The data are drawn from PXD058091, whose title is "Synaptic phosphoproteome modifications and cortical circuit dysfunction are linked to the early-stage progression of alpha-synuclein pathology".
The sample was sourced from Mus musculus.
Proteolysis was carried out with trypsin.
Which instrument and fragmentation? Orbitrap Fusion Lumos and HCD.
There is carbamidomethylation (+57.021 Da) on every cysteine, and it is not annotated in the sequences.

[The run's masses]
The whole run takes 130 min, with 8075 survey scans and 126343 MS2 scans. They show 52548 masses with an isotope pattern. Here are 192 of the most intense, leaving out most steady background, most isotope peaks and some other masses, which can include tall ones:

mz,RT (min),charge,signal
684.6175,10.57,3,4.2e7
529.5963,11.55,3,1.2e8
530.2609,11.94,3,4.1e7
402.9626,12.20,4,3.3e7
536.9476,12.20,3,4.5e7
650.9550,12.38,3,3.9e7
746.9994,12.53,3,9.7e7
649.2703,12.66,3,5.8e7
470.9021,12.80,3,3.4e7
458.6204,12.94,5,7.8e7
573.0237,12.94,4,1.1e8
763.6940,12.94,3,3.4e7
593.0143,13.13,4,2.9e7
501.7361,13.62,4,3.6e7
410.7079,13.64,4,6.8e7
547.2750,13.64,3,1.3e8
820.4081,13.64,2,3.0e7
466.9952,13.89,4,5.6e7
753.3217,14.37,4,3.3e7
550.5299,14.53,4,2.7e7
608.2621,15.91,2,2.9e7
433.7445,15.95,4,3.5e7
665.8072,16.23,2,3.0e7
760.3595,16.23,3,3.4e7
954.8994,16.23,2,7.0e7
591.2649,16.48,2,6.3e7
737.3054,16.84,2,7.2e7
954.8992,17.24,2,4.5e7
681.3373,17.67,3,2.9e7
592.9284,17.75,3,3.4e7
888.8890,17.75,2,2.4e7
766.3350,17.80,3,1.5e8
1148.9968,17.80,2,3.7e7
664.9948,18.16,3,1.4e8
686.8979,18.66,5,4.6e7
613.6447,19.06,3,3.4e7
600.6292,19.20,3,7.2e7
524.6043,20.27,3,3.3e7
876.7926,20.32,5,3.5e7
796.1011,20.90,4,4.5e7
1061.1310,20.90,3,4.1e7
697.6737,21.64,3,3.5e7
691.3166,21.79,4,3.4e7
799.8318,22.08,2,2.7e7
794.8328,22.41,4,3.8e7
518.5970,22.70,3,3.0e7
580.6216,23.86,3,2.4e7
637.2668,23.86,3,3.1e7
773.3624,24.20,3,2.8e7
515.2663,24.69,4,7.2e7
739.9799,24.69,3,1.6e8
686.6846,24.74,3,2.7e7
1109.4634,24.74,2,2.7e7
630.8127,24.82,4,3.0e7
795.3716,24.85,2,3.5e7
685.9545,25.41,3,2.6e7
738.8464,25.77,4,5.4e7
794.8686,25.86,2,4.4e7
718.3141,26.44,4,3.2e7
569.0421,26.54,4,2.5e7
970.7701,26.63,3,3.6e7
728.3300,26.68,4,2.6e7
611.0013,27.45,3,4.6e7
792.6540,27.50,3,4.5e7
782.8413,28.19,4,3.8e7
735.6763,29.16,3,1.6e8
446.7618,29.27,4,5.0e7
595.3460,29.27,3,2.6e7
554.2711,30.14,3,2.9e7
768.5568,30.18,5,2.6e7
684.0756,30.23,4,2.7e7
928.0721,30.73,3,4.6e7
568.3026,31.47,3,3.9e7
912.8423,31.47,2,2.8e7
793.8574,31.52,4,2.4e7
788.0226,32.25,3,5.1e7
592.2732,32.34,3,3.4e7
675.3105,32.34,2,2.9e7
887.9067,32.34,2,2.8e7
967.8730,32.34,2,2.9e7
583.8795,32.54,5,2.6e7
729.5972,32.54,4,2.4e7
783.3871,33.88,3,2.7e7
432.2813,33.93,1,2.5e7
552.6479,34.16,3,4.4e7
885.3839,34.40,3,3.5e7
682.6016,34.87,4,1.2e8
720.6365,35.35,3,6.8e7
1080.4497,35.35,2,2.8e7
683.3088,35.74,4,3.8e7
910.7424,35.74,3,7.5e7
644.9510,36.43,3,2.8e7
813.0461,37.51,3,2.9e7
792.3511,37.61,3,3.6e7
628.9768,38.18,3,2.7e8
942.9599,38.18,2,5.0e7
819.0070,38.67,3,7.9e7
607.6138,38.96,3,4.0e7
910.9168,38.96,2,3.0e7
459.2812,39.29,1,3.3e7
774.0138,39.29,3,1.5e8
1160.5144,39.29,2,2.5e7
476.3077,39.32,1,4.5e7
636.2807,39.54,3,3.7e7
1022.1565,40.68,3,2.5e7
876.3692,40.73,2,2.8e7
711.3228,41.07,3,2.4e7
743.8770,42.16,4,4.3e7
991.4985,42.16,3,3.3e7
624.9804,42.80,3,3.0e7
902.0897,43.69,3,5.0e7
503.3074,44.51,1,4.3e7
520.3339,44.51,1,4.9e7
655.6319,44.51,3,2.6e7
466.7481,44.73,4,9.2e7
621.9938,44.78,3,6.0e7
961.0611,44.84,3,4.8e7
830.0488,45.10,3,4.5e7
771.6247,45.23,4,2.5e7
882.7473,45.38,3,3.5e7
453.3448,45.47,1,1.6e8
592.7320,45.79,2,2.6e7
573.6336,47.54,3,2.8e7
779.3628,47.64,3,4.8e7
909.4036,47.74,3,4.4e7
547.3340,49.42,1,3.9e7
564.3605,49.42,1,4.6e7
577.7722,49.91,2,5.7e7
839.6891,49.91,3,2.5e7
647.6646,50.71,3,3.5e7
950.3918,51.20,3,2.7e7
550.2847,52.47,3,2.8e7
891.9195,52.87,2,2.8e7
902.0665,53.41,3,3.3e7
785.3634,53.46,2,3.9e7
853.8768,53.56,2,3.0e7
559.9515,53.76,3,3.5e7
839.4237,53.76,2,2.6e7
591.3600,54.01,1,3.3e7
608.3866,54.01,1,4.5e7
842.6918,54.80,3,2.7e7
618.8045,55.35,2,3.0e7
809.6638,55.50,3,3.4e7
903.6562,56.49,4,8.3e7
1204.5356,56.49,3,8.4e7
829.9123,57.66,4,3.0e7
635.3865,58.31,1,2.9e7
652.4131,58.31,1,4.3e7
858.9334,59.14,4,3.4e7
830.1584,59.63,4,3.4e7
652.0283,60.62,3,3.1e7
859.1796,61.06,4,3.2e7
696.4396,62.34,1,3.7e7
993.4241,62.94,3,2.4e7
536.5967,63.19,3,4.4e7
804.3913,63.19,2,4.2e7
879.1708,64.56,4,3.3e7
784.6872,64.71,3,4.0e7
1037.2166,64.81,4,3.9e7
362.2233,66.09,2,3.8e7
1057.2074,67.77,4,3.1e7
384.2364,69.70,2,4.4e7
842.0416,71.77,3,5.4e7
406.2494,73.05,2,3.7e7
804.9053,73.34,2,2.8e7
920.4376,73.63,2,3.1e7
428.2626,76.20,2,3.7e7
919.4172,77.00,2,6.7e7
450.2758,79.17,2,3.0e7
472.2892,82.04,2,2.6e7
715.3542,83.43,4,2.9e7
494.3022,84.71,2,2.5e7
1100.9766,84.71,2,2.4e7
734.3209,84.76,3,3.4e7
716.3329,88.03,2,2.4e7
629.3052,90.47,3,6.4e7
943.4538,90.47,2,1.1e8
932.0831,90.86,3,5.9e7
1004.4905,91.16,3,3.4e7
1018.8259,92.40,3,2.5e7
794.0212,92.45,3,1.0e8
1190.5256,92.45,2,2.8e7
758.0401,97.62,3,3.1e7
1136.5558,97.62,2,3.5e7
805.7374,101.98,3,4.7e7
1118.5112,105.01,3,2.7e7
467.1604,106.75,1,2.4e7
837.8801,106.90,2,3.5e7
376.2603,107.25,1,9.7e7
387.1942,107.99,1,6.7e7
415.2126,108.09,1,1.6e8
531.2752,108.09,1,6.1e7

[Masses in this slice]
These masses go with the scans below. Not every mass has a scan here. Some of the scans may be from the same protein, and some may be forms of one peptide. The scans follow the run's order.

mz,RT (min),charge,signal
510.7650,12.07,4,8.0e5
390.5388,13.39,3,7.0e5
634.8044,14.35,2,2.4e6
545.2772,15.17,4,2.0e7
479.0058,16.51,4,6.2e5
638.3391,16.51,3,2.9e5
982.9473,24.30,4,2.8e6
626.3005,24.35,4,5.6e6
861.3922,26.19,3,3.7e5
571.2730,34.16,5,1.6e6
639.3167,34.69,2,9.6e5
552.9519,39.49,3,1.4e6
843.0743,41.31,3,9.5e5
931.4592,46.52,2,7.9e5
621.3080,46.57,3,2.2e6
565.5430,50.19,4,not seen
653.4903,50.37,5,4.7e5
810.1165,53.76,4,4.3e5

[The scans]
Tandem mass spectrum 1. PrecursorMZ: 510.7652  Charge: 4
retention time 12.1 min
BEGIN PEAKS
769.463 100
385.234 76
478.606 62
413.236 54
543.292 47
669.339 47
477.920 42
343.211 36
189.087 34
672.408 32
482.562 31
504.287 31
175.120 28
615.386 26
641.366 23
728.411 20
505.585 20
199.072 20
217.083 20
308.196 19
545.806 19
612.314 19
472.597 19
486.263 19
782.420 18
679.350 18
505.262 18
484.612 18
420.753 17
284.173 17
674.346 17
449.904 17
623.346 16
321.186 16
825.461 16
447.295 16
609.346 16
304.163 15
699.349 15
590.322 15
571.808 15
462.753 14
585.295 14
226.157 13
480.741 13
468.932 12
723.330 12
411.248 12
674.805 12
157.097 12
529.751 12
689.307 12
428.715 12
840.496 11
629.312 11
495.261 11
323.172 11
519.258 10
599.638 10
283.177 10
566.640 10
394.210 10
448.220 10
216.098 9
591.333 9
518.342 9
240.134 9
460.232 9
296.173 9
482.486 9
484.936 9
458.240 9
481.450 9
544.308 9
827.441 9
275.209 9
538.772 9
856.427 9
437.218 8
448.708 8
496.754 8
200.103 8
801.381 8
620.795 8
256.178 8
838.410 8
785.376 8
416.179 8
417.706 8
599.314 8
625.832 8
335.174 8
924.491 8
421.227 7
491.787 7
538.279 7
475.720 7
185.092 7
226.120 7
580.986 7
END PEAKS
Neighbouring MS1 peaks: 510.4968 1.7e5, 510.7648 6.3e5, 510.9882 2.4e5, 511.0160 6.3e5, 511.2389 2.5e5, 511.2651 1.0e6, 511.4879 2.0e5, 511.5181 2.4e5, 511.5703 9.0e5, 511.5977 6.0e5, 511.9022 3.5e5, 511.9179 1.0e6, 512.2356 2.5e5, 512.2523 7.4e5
Fragment matches: y2 +KK at 275.209, y4 +AT at 447.295, y6 +PA at 615.386, y6²⁺ at 308.196, y7 +G at 672.408, y8 +P at 769.463, y8²⁺ at 385.234, y9 +A at 840.496, y9²⁺ at 420.753, y11²⁺ +AA at 491.787, b2 +DT at 217.083, b4 +QA at 416.179, b7 +EKQ at 801.381, b9²⁺ +EQ at 529.751, b2-H2O at 199.072, a2 at 189.087, int(APG) at 226.120, int(AAP) at 240.134, int(APGP) at 323.172, int(PGPAA) at 394.210, int(PGPAAT) at 495.261
Rank 1: DTQAEKQEQAAAPGPAATKK
Probability correct: 99%
From: Cell cycle exit and neuronal differentiation protein 1 (Cend1, Q9JKC6)

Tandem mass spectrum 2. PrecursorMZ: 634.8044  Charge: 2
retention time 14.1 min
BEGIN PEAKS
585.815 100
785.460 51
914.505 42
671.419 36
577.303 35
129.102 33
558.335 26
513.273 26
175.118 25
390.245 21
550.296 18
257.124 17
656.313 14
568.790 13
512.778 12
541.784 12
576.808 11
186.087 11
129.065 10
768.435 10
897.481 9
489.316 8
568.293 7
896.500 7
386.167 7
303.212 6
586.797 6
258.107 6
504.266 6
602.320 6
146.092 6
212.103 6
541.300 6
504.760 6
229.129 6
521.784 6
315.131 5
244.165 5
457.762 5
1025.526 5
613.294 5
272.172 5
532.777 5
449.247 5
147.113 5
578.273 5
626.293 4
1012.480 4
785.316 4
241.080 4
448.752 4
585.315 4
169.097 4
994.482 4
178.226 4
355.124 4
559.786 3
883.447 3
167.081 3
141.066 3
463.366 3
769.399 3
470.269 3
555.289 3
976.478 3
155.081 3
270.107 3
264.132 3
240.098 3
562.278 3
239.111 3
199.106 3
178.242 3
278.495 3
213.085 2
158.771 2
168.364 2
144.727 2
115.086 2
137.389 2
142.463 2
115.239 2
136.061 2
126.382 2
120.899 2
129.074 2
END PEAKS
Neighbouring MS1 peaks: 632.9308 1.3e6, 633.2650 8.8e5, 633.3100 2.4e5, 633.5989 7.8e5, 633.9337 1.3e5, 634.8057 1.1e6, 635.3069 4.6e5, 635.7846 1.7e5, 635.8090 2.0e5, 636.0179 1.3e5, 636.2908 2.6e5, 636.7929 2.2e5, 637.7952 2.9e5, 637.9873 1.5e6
Fragment matches: y1 +R at 175.118, y2 +K at 303.212, y3 +S at 390.245, y4 +V at 489.316, y5 +S(ph) at 656.313, y6 +I at 769.399, y7 +N at 883.447, y8 +E at 1012.480, b2 +AG at 129.065, b3 +Q at 257.124, b4 +E at 386.167, b6 +NI at 613.294, y5-H3PO4 at 558.335, y6-H3PO4 at 671.419, y7-H3PO4 at 785.460, y8-H3PO4 at 914.505, y8-H2O at 994.482, y8-H3PO4²⁺ at 457.762, y9-H3PO4²⁺ at 521.784, y10-H3PO4²⁺ at 550.296, b3-H2O at 239.111, b3-NH3 at 240.098, a3 at 229.129, precursor-H3PO4²⁺ at 585.815, precursor-NH3²⁺ at 626.293, int(GQ) at 186.087, int(QE) at 258.107, int(GQE) at 315.131
Rank 1: AGQENIS(ph)VSKR
Probability correct: 99%
From: Sodium/potassium-transporting ATPase subunit alpha-2 (Atp1a2, Q6PIE5)

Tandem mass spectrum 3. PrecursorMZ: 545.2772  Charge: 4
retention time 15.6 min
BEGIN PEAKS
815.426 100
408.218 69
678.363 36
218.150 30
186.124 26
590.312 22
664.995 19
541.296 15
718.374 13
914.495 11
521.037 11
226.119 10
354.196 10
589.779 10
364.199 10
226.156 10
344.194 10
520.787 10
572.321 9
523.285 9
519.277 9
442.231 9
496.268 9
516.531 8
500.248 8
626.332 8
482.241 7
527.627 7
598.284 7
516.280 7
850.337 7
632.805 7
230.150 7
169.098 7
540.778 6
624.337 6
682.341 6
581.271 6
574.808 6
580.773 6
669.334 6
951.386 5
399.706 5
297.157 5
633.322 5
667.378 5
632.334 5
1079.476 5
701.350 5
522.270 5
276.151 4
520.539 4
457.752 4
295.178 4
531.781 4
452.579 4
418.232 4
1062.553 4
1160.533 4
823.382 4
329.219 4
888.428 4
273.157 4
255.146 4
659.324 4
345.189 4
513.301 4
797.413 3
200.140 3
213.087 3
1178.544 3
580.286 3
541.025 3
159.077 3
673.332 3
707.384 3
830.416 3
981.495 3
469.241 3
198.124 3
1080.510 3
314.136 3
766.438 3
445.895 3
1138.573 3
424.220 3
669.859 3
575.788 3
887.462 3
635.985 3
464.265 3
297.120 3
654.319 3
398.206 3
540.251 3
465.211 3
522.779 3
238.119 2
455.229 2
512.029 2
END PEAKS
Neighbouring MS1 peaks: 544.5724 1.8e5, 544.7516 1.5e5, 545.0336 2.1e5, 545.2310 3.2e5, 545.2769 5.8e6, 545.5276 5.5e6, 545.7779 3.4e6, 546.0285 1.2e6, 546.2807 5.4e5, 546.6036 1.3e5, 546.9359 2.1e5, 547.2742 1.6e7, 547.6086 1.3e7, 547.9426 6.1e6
Fragment matches: y2 +AK at 218.150, y4 +AE at 418.232, y5 +T at 519.277, y6 +A at 590.312, y7 +Q at 718.374, y8 +P at 815.426, y8²⁺ at 408.218, y9 +V at 914.495, y9²⁺ at 457.752, y11²⁺ +TK at 572.321, y13²⁺ +PD at 678.363, y13³⁺ at 452.579, y15³⁺ +PK at 527.627, y18³⁺ +ASS(ph) at 635.985, y19³⁺ +S at 664.995, b2 +GK at 186.124, b3 +S at 273.157, b4 +A at 344.194, b8 at 823.382, b12²⁺ at 632.805, b13²⁺ +V at 682.341, b13³⁺ at 455.229, b16²⁺ +PQA at 830.416, b19³⁺ +TAE at 654.319, y2-H2O at 200.140, y7-NH3 at 701.350, y8-H2O at 797.413, y8-NH3²⁺ at 399.706, b2-NH3 at 169.098, b3-H2O at 255.146, b6-H3PO4 at 500.248, b10-H3PO4²⁺ at 469.241, b13-H2O²⁺ at 673.332, precursor-H3PO4⁴⁺ at 520.787, precursor-H2O⁴⁺ at 540.778, precursor-NH3⁴⁺ at 541.025, int(SA) at 159.077, int(PQ-CO) at 198.124, int(PD) at 213.087, int(PQ) at 226.119, int(PK) at 226.156, int(TK) at 230.150, int(PQA) at 297.157, int(PDT) at 314.136, int(TKV) at 329.219, int(PQAT) at 398.206, int(KPDT) at 442.231, int(PDTKV) at 541.296, int(PQATAE) at 598.284, int(PKPDTK) at 667.378, precursor-H3PO4⁴⁺ iso1 at 521.037
Rank 1: GKSASS(ph)PKPDTKVPQATAEAK
Probability correct: 70%
Could also be: GKSAS(ph)SPKPDTKVPQATAEAK (confidence 25%)
Localization is not certain.
From: Cell cycle exit and neuronal differentiation protein 1 (Cend1, Q9JKC6)

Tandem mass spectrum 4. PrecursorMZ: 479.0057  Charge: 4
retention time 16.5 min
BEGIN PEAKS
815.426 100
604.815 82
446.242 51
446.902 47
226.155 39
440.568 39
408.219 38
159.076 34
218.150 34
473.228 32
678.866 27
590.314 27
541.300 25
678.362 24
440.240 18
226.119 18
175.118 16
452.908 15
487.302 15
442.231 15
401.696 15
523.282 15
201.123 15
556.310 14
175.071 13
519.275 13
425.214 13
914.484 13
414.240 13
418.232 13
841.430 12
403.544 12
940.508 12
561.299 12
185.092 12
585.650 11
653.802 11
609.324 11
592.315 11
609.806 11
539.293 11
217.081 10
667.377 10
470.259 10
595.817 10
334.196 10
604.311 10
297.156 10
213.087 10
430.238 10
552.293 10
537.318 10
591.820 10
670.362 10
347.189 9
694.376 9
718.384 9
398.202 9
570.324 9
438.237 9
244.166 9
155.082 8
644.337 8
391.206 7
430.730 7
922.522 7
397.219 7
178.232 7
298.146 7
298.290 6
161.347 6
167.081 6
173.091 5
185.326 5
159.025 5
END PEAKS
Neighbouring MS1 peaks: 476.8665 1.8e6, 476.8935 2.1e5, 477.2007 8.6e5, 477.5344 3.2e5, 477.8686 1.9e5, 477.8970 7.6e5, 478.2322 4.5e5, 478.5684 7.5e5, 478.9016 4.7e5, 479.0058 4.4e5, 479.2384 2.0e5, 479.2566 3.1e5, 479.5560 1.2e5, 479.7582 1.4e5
Fragment matches: y2 +AK at 218.150, y3 +E at 347.189, y4 +A at 418.232, y5 +T at 519.275, y6 +A at 590.314, y7 +Q at 718.384, y8 +P at 815.426, y8²⁺ at 408.219, y9 +V at 914.484, y13²⁺ at 678.362, y17³⁺ at 585.650, y18³⁺ +A at 609.324, b2 +SA at 159.076, y2-NH3 at 201.123, int(PQA) at 297.156, int(PQAT) at 398.202, int(PKPD) at 438.237, int(KPDT) at 442.231, int(PDTKV) at 541.300, int(PKPDTK) at 667.377, y13²⁺ iso1 at 678.866
Rank 1: SASSPKPDTKVPQATAEAK
Probability correct: 99%
From: Cell cycle exit and neuronal differentiation protein 1 (Cend1, Q9JKC6)

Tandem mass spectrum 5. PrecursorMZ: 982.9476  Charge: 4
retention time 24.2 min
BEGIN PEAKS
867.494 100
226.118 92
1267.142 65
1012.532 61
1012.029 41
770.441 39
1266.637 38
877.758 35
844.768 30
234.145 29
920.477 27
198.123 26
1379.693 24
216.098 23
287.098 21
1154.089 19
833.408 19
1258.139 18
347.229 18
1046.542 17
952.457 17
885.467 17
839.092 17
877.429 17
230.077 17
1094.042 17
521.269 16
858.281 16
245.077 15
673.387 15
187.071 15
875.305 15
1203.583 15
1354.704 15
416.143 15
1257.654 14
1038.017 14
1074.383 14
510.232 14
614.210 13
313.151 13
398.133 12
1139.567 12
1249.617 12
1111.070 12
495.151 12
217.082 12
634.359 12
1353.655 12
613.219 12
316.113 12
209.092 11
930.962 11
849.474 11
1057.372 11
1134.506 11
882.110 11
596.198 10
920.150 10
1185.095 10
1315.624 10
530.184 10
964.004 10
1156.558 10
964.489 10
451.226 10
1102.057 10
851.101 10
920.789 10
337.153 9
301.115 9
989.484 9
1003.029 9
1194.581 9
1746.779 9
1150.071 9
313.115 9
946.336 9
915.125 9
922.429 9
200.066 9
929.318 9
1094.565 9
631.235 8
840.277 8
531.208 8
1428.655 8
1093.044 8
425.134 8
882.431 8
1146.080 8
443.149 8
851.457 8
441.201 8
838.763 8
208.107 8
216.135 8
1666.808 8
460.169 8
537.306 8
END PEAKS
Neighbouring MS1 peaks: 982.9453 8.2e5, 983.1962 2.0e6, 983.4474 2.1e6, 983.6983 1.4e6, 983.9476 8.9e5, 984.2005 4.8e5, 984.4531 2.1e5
Fragment matches: y2 +SK at 234.145, y3 +L at 347.229, y6 +PTQ at 673.387, y7 +P at 770.441, y8 +P at 867.494, y19²⁺ at 1012.029, y24²⁺ at 1315.624, y24³⁺ at 877.429, y26³⁺ +PQ at 952.457, b3 +DGG at 230.077, b4 +G at 287.098, b5 +E at 416.143, b6 +N at 530.184, b7 +T at 631.235, b9 +DE at 875.305, b10 +A at 946.336, b11 +Q at 1074.383, y2-H2O at 216.135, y8-H2O at 849.474, y19-H2O²⁺ at 1003.029, y20-H3PO4²⁺ at 1046.542, y22-H3PO4²⁺ at 1154.089, y22-NH3²⁺ at 1194.581, y24-H3PO4²⁺ at 1266.637, b5-H2O at 398.133, b7-H2O at 613.219, b7-NH3 at 614.210, b9-NH3 at 858.281, b10-NH3 at 929.318, b11-NH3 at 1057.372, int(GEN) at 301.115, int(PQS) at 313.151, int(DEA) at 316.113, int(ENTD) at 460.169, int(PPPTQ) at 521.269, int(PPTQL) at 537.306, int(PPPTQL) at 634.359, y24³⁺ iso1 at 877.758, y19²⁺ iso1 at 1012.532, y24-H3PO4²⁺ iso1 at 1267.142
Rank 1: DGGGENTDEAQPQPQSQS(ph)PSSNKRPSNSTPPPTQLSK
Probability correct: 65%
Could also be: DGGGENTDEAQPQPQSQSPSSNKRPSNST(ph)PPPTQLSK (confidence 10%)
Localization is not certain.
From: Serine/threonine-protein phosphatase 2A 56 kDa regulatory subunit (Ppp2r5d, Q7TNL5), if the peptide is right

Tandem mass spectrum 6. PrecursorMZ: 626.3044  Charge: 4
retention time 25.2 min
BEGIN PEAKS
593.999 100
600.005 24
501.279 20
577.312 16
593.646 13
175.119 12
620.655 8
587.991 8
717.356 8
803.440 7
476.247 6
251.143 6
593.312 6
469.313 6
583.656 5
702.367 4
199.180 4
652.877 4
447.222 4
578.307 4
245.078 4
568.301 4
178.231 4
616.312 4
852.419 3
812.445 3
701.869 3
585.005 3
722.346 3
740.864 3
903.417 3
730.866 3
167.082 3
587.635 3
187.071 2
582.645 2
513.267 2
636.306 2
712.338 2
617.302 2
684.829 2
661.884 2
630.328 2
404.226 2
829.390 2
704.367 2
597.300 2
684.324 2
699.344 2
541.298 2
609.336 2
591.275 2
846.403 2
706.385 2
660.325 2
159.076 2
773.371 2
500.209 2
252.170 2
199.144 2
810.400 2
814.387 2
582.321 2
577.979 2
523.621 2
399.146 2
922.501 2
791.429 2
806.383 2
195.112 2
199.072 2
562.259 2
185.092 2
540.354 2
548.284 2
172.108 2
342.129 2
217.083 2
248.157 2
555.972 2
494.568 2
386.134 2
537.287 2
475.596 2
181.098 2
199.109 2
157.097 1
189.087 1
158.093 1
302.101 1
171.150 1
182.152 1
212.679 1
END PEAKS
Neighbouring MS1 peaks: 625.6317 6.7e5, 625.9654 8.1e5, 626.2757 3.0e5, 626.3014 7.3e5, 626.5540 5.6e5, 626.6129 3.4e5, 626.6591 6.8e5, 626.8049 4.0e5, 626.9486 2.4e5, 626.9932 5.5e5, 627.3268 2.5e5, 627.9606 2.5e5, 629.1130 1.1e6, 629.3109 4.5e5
Fragment matches: y1 +R at 175.119, y3 +QT at 404.226, y4 +P at 501.279, y4²⁺ at 251.143, y5 +E at 630.328, y6 +S at 717.356, y7 +E at 846.403, y8 +G at 903.417, y1-NH3 at 158.093, y6-H2O at 699.344, b6-H2O at 577.312, b11-H2O²⁺ at 597.300, b13-H2O²⁺ at 684.324, b14-H2O²⁺ at 740.864, a2 at 199.180, b13-H2O²⁺ iso1 at 684.829
Rank 1: IISSHGCKVDNSSLTGESEPQTR
Probability correct: 90%
From: Sodium/potassium-transporting ATPase subunit alpha-2 (Atp1a2, Q6PIE5)

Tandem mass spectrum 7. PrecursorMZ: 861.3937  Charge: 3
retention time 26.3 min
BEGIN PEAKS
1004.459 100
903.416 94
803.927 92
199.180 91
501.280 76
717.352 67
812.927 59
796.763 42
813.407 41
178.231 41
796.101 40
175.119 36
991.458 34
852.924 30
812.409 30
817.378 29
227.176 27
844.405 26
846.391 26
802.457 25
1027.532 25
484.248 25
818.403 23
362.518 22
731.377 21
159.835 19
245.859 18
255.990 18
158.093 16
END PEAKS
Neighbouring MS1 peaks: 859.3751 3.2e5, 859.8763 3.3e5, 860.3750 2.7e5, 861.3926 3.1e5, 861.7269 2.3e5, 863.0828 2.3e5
Fragment matches: y1 +R at 175.119, y4 +PQT at 501.280, y6 +SE at 717.352, y7 +E at 846.391, y8 +G at 903.416, y9 +T at 1004.459, b2 +II at 227.176, y1-NH3 at 158.093, y4-NH3 at 484.248, a2 at 199.180
Rank 1: IISS(ph)HGCKVDNSSLTGESEPQTR
Probability correct: 30%
Could also be: IISSHGCKVDNS(ph)SLTGESEPQTR (confidence 20%); IIS(ph)SHGCKVDNSSLTGESEPQTR (confidence 20%); IISSHGCKVDNSS(ph)LTGESEPQTR (confidence 20%)
Localization is not certain.
From: Sodium/potassium-transporting ATPase subunit alpha-2 (Atp1a2, Q6PIE5)

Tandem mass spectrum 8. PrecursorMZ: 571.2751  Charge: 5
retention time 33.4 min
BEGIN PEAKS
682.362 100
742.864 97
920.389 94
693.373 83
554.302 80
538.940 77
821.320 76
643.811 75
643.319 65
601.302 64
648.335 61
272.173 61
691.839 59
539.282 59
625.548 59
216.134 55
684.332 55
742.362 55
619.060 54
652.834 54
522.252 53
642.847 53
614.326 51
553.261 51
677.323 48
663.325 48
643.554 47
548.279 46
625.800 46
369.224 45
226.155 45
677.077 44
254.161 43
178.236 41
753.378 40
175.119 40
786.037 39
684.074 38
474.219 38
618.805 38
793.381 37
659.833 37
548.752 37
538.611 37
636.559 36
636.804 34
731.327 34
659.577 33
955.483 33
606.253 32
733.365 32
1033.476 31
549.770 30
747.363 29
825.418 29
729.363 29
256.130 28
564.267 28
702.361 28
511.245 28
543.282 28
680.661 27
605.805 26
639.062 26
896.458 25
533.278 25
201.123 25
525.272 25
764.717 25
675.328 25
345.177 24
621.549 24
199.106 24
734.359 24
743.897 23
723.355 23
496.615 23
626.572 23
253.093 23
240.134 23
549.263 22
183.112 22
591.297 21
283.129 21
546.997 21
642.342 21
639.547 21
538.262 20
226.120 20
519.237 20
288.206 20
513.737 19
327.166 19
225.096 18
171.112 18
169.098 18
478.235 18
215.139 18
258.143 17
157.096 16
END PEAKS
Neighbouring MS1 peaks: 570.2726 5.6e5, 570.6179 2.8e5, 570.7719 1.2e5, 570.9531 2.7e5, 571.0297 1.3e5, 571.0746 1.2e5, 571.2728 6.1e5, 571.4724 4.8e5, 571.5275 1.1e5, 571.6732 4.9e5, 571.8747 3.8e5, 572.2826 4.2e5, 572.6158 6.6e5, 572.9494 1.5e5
Fragment matches: no ion series assigned
Rank 1: none found

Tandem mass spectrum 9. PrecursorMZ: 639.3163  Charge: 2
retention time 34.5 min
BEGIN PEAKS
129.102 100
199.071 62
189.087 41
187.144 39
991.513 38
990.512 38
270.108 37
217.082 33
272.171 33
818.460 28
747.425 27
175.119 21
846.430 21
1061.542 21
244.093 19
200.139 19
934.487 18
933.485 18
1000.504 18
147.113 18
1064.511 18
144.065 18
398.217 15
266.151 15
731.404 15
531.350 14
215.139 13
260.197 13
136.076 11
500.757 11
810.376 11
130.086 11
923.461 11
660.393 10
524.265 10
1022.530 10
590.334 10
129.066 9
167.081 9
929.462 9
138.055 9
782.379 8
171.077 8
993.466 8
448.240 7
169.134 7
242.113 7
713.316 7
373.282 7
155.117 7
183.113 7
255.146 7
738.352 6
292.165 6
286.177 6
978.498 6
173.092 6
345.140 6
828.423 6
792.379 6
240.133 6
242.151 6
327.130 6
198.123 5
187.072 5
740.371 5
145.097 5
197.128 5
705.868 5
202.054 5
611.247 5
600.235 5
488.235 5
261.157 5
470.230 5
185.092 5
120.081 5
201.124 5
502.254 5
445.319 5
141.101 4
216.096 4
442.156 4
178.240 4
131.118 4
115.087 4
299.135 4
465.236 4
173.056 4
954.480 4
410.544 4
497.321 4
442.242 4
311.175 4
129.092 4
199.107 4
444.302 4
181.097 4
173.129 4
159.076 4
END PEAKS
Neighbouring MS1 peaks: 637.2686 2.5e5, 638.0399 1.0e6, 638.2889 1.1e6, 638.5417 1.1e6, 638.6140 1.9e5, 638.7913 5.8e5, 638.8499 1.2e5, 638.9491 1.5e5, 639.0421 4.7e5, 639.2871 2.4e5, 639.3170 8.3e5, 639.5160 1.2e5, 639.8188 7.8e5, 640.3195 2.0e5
Fragment matches: y1 +K at 147.113, y2 +L at 260.197, y3 +L at 373.282, y5 +SA at 531.350, y6 +E at 660.393, y7 +S at 747.425, y8 +A at 818.460, y9 +D at 933.485, y10 +G at 990.512, y11 +A at 1061.542, b2 +DT at 217.082, b4 +AG at 345.140, y1-H2O at 129.102, y1-NH3 at 130.086, b2-H2O at 199.071, b3-H2O at 270.108, b4-H2O at 327.130, b5-H2O at 442.156, a2 at 189.087, int(AGD) at 244.093, y9 iso1 at 934.487, y10 iso1 at 991.513
Rank 1: DTAGDASESALLK
Probability correct: 99%
From: Sodium/potassium-transporting ATPase subunit alpha-2 (Atp1a2, Q6PIE5)

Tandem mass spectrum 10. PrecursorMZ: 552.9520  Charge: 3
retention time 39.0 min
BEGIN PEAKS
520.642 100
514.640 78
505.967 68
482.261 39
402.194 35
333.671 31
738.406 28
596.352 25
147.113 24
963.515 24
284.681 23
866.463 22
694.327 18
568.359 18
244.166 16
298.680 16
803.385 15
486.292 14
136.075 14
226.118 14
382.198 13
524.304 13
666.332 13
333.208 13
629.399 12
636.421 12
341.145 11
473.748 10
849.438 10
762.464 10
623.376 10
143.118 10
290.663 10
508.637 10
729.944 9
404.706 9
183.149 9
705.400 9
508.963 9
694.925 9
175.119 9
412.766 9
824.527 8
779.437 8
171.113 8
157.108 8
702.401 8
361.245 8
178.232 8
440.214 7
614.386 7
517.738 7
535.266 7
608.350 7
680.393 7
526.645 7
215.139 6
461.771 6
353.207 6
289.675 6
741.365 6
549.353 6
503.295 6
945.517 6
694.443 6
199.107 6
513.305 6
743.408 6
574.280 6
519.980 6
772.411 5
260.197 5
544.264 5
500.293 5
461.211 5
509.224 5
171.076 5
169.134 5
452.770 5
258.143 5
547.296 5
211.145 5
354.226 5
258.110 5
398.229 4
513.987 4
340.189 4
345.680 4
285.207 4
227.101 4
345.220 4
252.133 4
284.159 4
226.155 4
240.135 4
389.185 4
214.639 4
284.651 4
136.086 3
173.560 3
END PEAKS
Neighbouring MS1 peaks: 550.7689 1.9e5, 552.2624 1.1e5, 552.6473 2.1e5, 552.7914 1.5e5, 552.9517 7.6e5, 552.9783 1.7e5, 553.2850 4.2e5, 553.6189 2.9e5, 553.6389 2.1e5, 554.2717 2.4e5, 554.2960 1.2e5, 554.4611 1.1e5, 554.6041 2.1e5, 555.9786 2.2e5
Fragment matches: y1 +K at 147.113, y2 +I at 260.197, y3 +T at 361.245, y4 +Y at 524.304, y5 +V at 623.376, y6 +D at 738.406, y7 +Q at 866.463, y8 +P at 963.515, y8²⁺ at 482.261, b5 at 694.327, b8²⁺ +PQD at 517.738, y7-NH3 at 849.438, y8-NH3²⁺ at 473.748, b3-H3PO4 at 354.226, b5-H3PO4 at 596.352, b5-H3PO4²⁺ at 298.680, b8-NH3²⁺ at 509.224, a5 at 666.332, int(ELP) at 340.189, int(PQD) at 341.145, int(PQDV) at 440.214, imm. Y at 136.075
Rank 1: RKS(ph)ELPQDVYTIK
Probability correct: 99%
From: Serine/threonine-protein phosphatase 2A 56 kDa regulatory subunit (Ppp2r5d, Q7TNL5)

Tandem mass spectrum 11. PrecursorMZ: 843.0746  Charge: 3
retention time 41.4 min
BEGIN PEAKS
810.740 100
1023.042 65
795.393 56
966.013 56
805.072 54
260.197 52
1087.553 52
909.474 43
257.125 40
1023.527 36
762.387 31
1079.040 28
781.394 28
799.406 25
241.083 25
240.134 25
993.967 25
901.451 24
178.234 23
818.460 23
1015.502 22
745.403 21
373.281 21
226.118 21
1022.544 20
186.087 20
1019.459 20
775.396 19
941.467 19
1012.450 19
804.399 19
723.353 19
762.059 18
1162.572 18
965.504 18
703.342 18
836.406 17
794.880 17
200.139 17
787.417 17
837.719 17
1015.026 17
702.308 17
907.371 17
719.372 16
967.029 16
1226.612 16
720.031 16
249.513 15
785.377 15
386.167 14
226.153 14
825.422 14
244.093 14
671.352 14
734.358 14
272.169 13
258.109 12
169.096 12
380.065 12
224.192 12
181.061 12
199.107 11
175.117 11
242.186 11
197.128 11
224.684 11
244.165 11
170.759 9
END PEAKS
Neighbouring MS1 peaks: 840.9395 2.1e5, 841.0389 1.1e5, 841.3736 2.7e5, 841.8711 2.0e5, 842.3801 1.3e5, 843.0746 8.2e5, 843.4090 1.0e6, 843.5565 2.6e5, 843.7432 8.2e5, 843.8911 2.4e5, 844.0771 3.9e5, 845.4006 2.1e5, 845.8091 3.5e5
Fragment matches: y2 +LK at 260.197, y3 +L at 373.281, y8 at 818.460, b3 +AGQ at 257.125, b4 +E at 386.167, y2-H2O at 242.186, y20-H3PO4²⁺ at 1022.544
Rank 1: AGQENISVSKRDT(ph)AGDASESALLK
Probability correct: 40%
Could also be: AGQENIS(ph)VSKRDTAGDASESALLK (confidence 30%); AGQENISVS(ph)KRDTAGDASESALLK (confidence 15%)
Localization is not certain.
From: Sodium/potassium-transporting ATPase subunit alpha-2 (Atp1a2, Q6PIE5)

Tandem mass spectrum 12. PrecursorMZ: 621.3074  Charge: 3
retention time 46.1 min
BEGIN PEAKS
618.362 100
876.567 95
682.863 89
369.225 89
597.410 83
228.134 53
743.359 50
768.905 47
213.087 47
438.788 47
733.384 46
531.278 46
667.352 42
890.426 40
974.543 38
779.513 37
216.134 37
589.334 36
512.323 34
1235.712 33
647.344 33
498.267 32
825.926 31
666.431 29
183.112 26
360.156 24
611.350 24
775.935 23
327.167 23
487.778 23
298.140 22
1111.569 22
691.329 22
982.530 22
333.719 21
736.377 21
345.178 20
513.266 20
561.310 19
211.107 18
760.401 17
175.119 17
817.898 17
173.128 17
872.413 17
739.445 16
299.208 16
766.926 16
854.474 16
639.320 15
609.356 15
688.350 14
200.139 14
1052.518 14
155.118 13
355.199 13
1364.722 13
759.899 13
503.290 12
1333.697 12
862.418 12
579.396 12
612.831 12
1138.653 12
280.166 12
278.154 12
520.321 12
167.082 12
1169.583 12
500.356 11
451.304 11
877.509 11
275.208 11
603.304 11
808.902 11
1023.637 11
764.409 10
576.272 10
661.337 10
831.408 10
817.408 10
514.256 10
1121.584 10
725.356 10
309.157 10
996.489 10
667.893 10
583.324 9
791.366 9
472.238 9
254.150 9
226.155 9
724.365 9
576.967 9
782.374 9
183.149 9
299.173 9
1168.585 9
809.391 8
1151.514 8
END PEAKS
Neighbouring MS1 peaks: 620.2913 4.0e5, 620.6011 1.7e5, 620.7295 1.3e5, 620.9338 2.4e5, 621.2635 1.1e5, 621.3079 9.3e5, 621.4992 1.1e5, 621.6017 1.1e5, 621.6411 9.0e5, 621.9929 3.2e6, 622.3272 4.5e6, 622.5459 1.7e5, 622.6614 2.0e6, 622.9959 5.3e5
Fragment matches: y1 +R at 175.119, y3 +PP at 369.225, y4 +E at 498.267, y5 +I at 611.350, y6 +K at 739.445, y7 +D at 854.474, y8 +Q at 982.530, y9 +E at 1111.569, y10²⁺ +L at 612.831, y13²⁺ +TAS(ph) at 782.374, y14²⁺ +A at 817.898, b2 +LN at 228.134, b3 +A at 299.173, y11-H3PO4²⁺ at 647.344, y12-H3PO4 at 1364.722, y12-H3PO4²⁺ at 682.863, y13-H3PO4²⁺ at 733.384, y14-H3PO4²⁺ at 768.905, y15-H3PO4²⁺ at 825.926, b2-NH3 at 211.107, a2 at 200.139
Rank 1: LNATAS(ph)LEQDKIEPPR
Probability correct: 99%
From: Wolframin (Wfs1, P56695)

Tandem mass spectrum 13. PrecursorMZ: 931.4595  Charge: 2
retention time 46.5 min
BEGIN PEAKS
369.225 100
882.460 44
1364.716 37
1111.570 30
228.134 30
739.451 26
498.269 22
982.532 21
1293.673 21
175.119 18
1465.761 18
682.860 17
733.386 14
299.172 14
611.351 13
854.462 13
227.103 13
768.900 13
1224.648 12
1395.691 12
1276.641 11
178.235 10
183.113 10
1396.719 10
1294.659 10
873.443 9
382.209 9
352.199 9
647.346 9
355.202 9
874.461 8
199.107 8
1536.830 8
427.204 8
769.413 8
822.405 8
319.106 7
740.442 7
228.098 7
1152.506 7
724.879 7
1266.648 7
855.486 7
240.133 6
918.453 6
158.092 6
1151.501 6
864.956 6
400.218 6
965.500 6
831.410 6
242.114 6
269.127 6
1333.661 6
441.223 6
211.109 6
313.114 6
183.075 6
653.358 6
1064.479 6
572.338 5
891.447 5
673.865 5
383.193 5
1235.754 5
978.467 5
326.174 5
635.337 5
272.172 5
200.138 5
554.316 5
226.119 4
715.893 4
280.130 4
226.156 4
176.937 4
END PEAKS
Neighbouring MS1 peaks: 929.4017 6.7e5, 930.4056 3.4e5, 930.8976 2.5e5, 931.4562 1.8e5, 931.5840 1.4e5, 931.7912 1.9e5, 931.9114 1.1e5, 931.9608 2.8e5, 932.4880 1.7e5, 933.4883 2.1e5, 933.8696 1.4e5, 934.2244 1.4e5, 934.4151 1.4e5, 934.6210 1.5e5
The same neutral mass as scan 12, at another charge and at about the same time. Shared peaks include scan 12's y1, y3, y4, y5, y6, y7, y8 and y9.
Fragment matches: y1 +R at 175.119, y2 +P at 272.172, y3 +P at 369.225, y4 +E at 498.269, y5 +I at 611.351, y6 +K at 739.451, y7 +D at 854.462, y8 +Q at 982.532, y9 +E at 1111.570, y10 +L at 1224.648, b2 +LN at 228.134, b3 +A at 299.172, b4 +T at 400.218, y1-NH3 at 158.092, y3-NH3 at 352.199, y8-NH3 at 965.500, y11-H3PO4 at 1293.673, y11-H3PO4²⁺ at 647.346, y12-H3PO4 at 1364.716, y12-H3PO4²⁺ at 682.860, y13-H3PO4 at 1465.761, y13-H3PO4²⁺ at 733.386, y14-H3PO4²⁺ at 768.900, b2-NH3 at 211.109, b4-H2O at 382.209, b4-NH3 at 383.193, b7-H3PO4 at 653.358, b13-H3PO4 at 1395.691, a2 at 200.138, precursor-H3PO4²⁺ at 882.460, int(EP-CO) at 199.107, int(EP) at 227.103
Rank 1: LNATAS(ph)LEQDKIEPPR
Probability correct: 99%
From: Wolframin (Wfs1, P56695)

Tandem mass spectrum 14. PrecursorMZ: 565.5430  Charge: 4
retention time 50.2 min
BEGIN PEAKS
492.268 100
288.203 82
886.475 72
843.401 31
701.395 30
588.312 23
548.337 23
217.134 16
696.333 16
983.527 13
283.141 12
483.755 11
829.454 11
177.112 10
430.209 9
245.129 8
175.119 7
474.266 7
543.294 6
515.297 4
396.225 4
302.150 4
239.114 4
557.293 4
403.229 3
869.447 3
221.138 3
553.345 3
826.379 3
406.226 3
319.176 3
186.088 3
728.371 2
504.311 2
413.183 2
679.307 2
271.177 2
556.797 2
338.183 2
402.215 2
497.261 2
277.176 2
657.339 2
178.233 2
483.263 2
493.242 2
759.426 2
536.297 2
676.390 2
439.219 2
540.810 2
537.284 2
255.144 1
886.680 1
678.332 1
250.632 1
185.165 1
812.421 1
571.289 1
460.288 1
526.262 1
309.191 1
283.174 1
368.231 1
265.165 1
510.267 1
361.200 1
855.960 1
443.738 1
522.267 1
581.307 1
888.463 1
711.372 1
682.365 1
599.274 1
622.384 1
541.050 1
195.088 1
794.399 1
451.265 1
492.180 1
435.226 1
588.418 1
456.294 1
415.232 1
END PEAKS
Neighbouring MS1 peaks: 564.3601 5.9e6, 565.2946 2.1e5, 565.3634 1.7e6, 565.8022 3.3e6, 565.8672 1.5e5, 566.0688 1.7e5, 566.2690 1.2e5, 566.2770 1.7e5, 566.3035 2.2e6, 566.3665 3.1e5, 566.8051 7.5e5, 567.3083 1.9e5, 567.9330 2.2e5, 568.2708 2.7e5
Fragment matches: no ion series assigned
Rank 1: no peptide assigned

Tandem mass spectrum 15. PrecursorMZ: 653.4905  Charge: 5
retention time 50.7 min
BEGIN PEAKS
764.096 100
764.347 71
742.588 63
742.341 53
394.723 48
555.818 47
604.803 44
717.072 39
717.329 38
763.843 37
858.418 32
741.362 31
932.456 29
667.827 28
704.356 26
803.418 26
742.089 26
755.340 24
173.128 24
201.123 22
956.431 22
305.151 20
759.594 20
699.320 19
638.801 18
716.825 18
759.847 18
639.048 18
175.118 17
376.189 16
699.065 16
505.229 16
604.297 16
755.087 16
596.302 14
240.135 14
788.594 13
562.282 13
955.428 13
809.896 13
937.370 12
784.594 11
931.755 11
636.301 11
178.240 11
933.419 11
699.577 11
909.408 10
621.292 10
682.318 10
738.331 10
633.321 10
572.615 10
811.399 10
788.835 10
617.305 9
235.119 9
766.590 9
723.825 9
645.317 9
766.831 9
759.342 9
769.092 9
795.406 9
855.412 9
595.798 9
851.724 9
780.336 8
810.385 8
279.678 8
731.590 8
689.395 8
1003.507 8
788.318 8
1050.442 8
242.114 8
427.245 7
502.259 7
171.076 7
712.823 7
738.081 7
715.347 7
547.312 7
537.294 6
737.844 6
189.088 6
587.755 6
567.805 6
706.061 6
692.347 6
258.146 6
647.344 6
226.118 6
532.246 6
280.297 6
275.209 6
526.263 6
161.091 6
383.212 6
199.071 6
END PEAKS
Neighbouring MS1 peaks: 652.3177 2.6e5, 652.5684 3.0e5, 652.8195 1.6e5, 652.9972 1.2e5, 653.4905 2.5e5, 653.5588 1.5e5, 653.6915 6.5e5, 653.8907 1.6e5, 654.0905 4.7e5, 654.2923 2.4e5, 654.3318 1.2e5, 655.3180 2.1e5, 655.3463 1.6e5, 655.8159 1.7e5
Fragment matches: y1 +R at 175.118, y4²⁺ +NIR at 279.678, y6²⁺ +TE at 394.723, y9²⁺ +AVD at 537.294, y10²⁺ +C at 617.305, y11²⁺ +T at 667.827, y12²⁺ +F at 741.362, y13²⁺ +H at 809.896, y14²⁺ +P at 858.418, y14³⁺ at 572.615, b2 +IS at 201.123, a2 at 173.128
Rank 1: ISTAS(ph)GDGRHYCYPHFTCAVDTENIRR
Probability correct: 30%
Could also be: IST(ph)ASGDGRHYCYPHFTCAVDTENIRR (confidence 25%); ISTASGDGRHY(ph)CYPHFTCAVDTENIRR (confidence 20%); ISTASGDGRHYCY(ph)PHFTCAVDTENIRR (confidence 5%)
Localization is not certain.
From: Guanine nucleotide-binding protein G(s) subunit alpha isoforms XLas (Gnas, Q6R0H7)

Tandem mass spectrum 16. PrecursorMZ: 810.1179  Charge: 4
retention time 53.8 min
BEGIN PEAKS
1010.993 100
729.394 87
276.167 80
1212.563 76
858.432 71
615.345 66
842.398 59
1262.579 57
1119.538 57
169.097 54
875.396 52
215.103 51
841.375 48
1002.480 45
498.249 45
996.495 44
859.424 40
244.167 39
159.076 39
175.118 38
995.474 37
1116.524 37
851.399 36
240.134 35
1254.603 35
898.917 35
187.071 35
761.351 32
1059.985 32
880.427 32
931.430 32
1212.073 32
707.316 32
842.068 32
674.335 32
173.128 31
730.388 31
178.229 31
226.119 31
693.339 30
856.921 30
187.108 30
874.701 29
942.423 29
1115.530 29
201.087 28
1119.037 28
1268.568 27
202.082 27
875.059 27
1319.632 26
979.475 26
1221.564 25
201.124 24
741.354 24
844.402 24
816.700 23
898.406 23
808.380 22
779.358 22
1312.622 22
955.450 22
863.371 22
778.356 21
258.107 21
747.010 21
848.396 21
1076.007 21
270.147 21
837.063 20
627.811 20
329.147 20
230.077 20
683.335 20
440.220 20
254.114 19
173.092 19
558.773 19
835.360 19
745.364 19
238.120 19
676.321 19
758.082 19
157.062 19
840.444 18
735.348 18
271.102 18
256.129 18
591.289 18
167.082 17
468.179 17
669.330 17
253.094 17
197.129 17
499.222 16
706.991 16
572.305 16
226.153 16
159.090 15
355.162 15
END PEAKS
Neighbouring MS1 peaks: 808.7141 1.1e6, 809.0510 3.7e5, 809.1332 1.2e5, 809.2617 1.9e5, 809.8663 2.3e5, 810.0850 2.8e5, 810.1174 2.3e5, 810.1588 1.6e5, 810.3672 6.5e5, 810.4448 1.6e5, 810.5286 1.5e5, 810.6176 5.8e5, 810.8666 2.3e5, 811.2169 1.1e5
Fragment matches: y1 +R at 175.118, y2 +T at 276.167, y5 +PLE at 615.345, y6 +N at 729.394, y7 +E at 858.432, y8²⁺ +H at 498.249, y12²⁺ at 735.348, y14²⁺ +RS at 856.921, y17²⁺ +PQT(ph) at 1059.985, y17³⁺ at 706.991, b2 +VD at 215.103, b3 +N at 329.147, y17-H3PO4²⁺ at 1010.993, y19-H3PO4²⁺ at 1119.037, y21-H3PO4²⁺ at 1212.073, y22-H3PO4²⁺ at 1262.579, a2 at 187.108, int(EPQ) at 355.162, y19-H3PO4²⁺ iso1 at 1119.538
Rank 1: VDNSSLTGESEPQT(ph)RSPEFTHENPLETR
Probability correct: 55%
Could also be: VDNSSLTGESEPQTRS(ph)PEFTHENPLETR (confidence 40%)
Localization is not certain.
From: Sodium/potassium-transporting ATPase subunit alpha-2 (Atp1a2, Q6PIE5)

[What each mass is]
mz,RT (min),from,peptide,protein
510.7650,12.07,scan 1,DTQAEKQEQAAAPGPAATKK,Cend1
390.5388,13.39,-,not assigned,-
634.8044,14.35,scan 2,AGQENIS(ph)VSKR,Atp1a2
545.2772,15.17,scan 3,GKSASS(ph)PKPDTKVPQATAEAK (site uncertain),Cend1
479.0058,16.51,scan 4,SASSPKPDTKVPQATAEAK,Cend1
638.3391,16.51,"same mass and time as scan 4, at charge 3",SASSPKPDTKVPQATAEAK,Cend1
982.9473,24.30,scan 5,DGGGENTDEAQPQPQSQS(ph)PSSNKRPSNSTPPPTQLSK (uncertain),"Ppp2r5d, if the peptide is right"
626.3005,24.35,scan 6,IISSHGCKVDNSSLTGESEPQTR,Atp1a2
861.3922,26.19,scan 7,IISS(ph)HGCKVDNSSLTGESEPQTR (site uncertain),Atp1a2
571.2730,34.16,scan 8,not assigned,-
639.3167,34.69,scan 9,DTAGDASESALLK,Atp1a2
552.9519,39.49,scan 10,RKS(ph)ELPQDVYTIK,Ppp2r5d
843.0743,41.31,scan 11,AGQENISVSKRDT(ph)AGDASESALLK (site uncertain),Atp1a2
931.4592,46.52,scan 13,LNATAS(ph)LEQDKIEPPR,Wfs1
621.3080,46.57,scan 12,LNATAS(ph)LEQDKIEPPR,Wfs1
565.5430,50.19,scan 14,not assigned,-
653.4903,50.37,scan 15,ISTAS(ph)GDGRHYCYPHFTCAVDTENIRR (site uncertain),Gnas
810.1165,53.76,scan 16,VDNSSLTGESEPQT(ph)RSPEFTHENPLETR (site uncertain),Atp1a2

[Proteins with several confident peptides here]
- Scans 1, 3 and 4: 3 peptides of Cell cycle exit and neuronal differentiation protein 1 (Cend1, Q9JKC6). These scans cover residues 5-25 and 43-62 of its 149 residues.
- Scans 2, 6, 7, 9, 11 and 16: 5 peptides of Sodium/potassium-transporting ATPase subunit alpha-2 (Atp1a2, Q6PIE5). These scans cover residues 203-238 and 433-456 of its 1020 residues.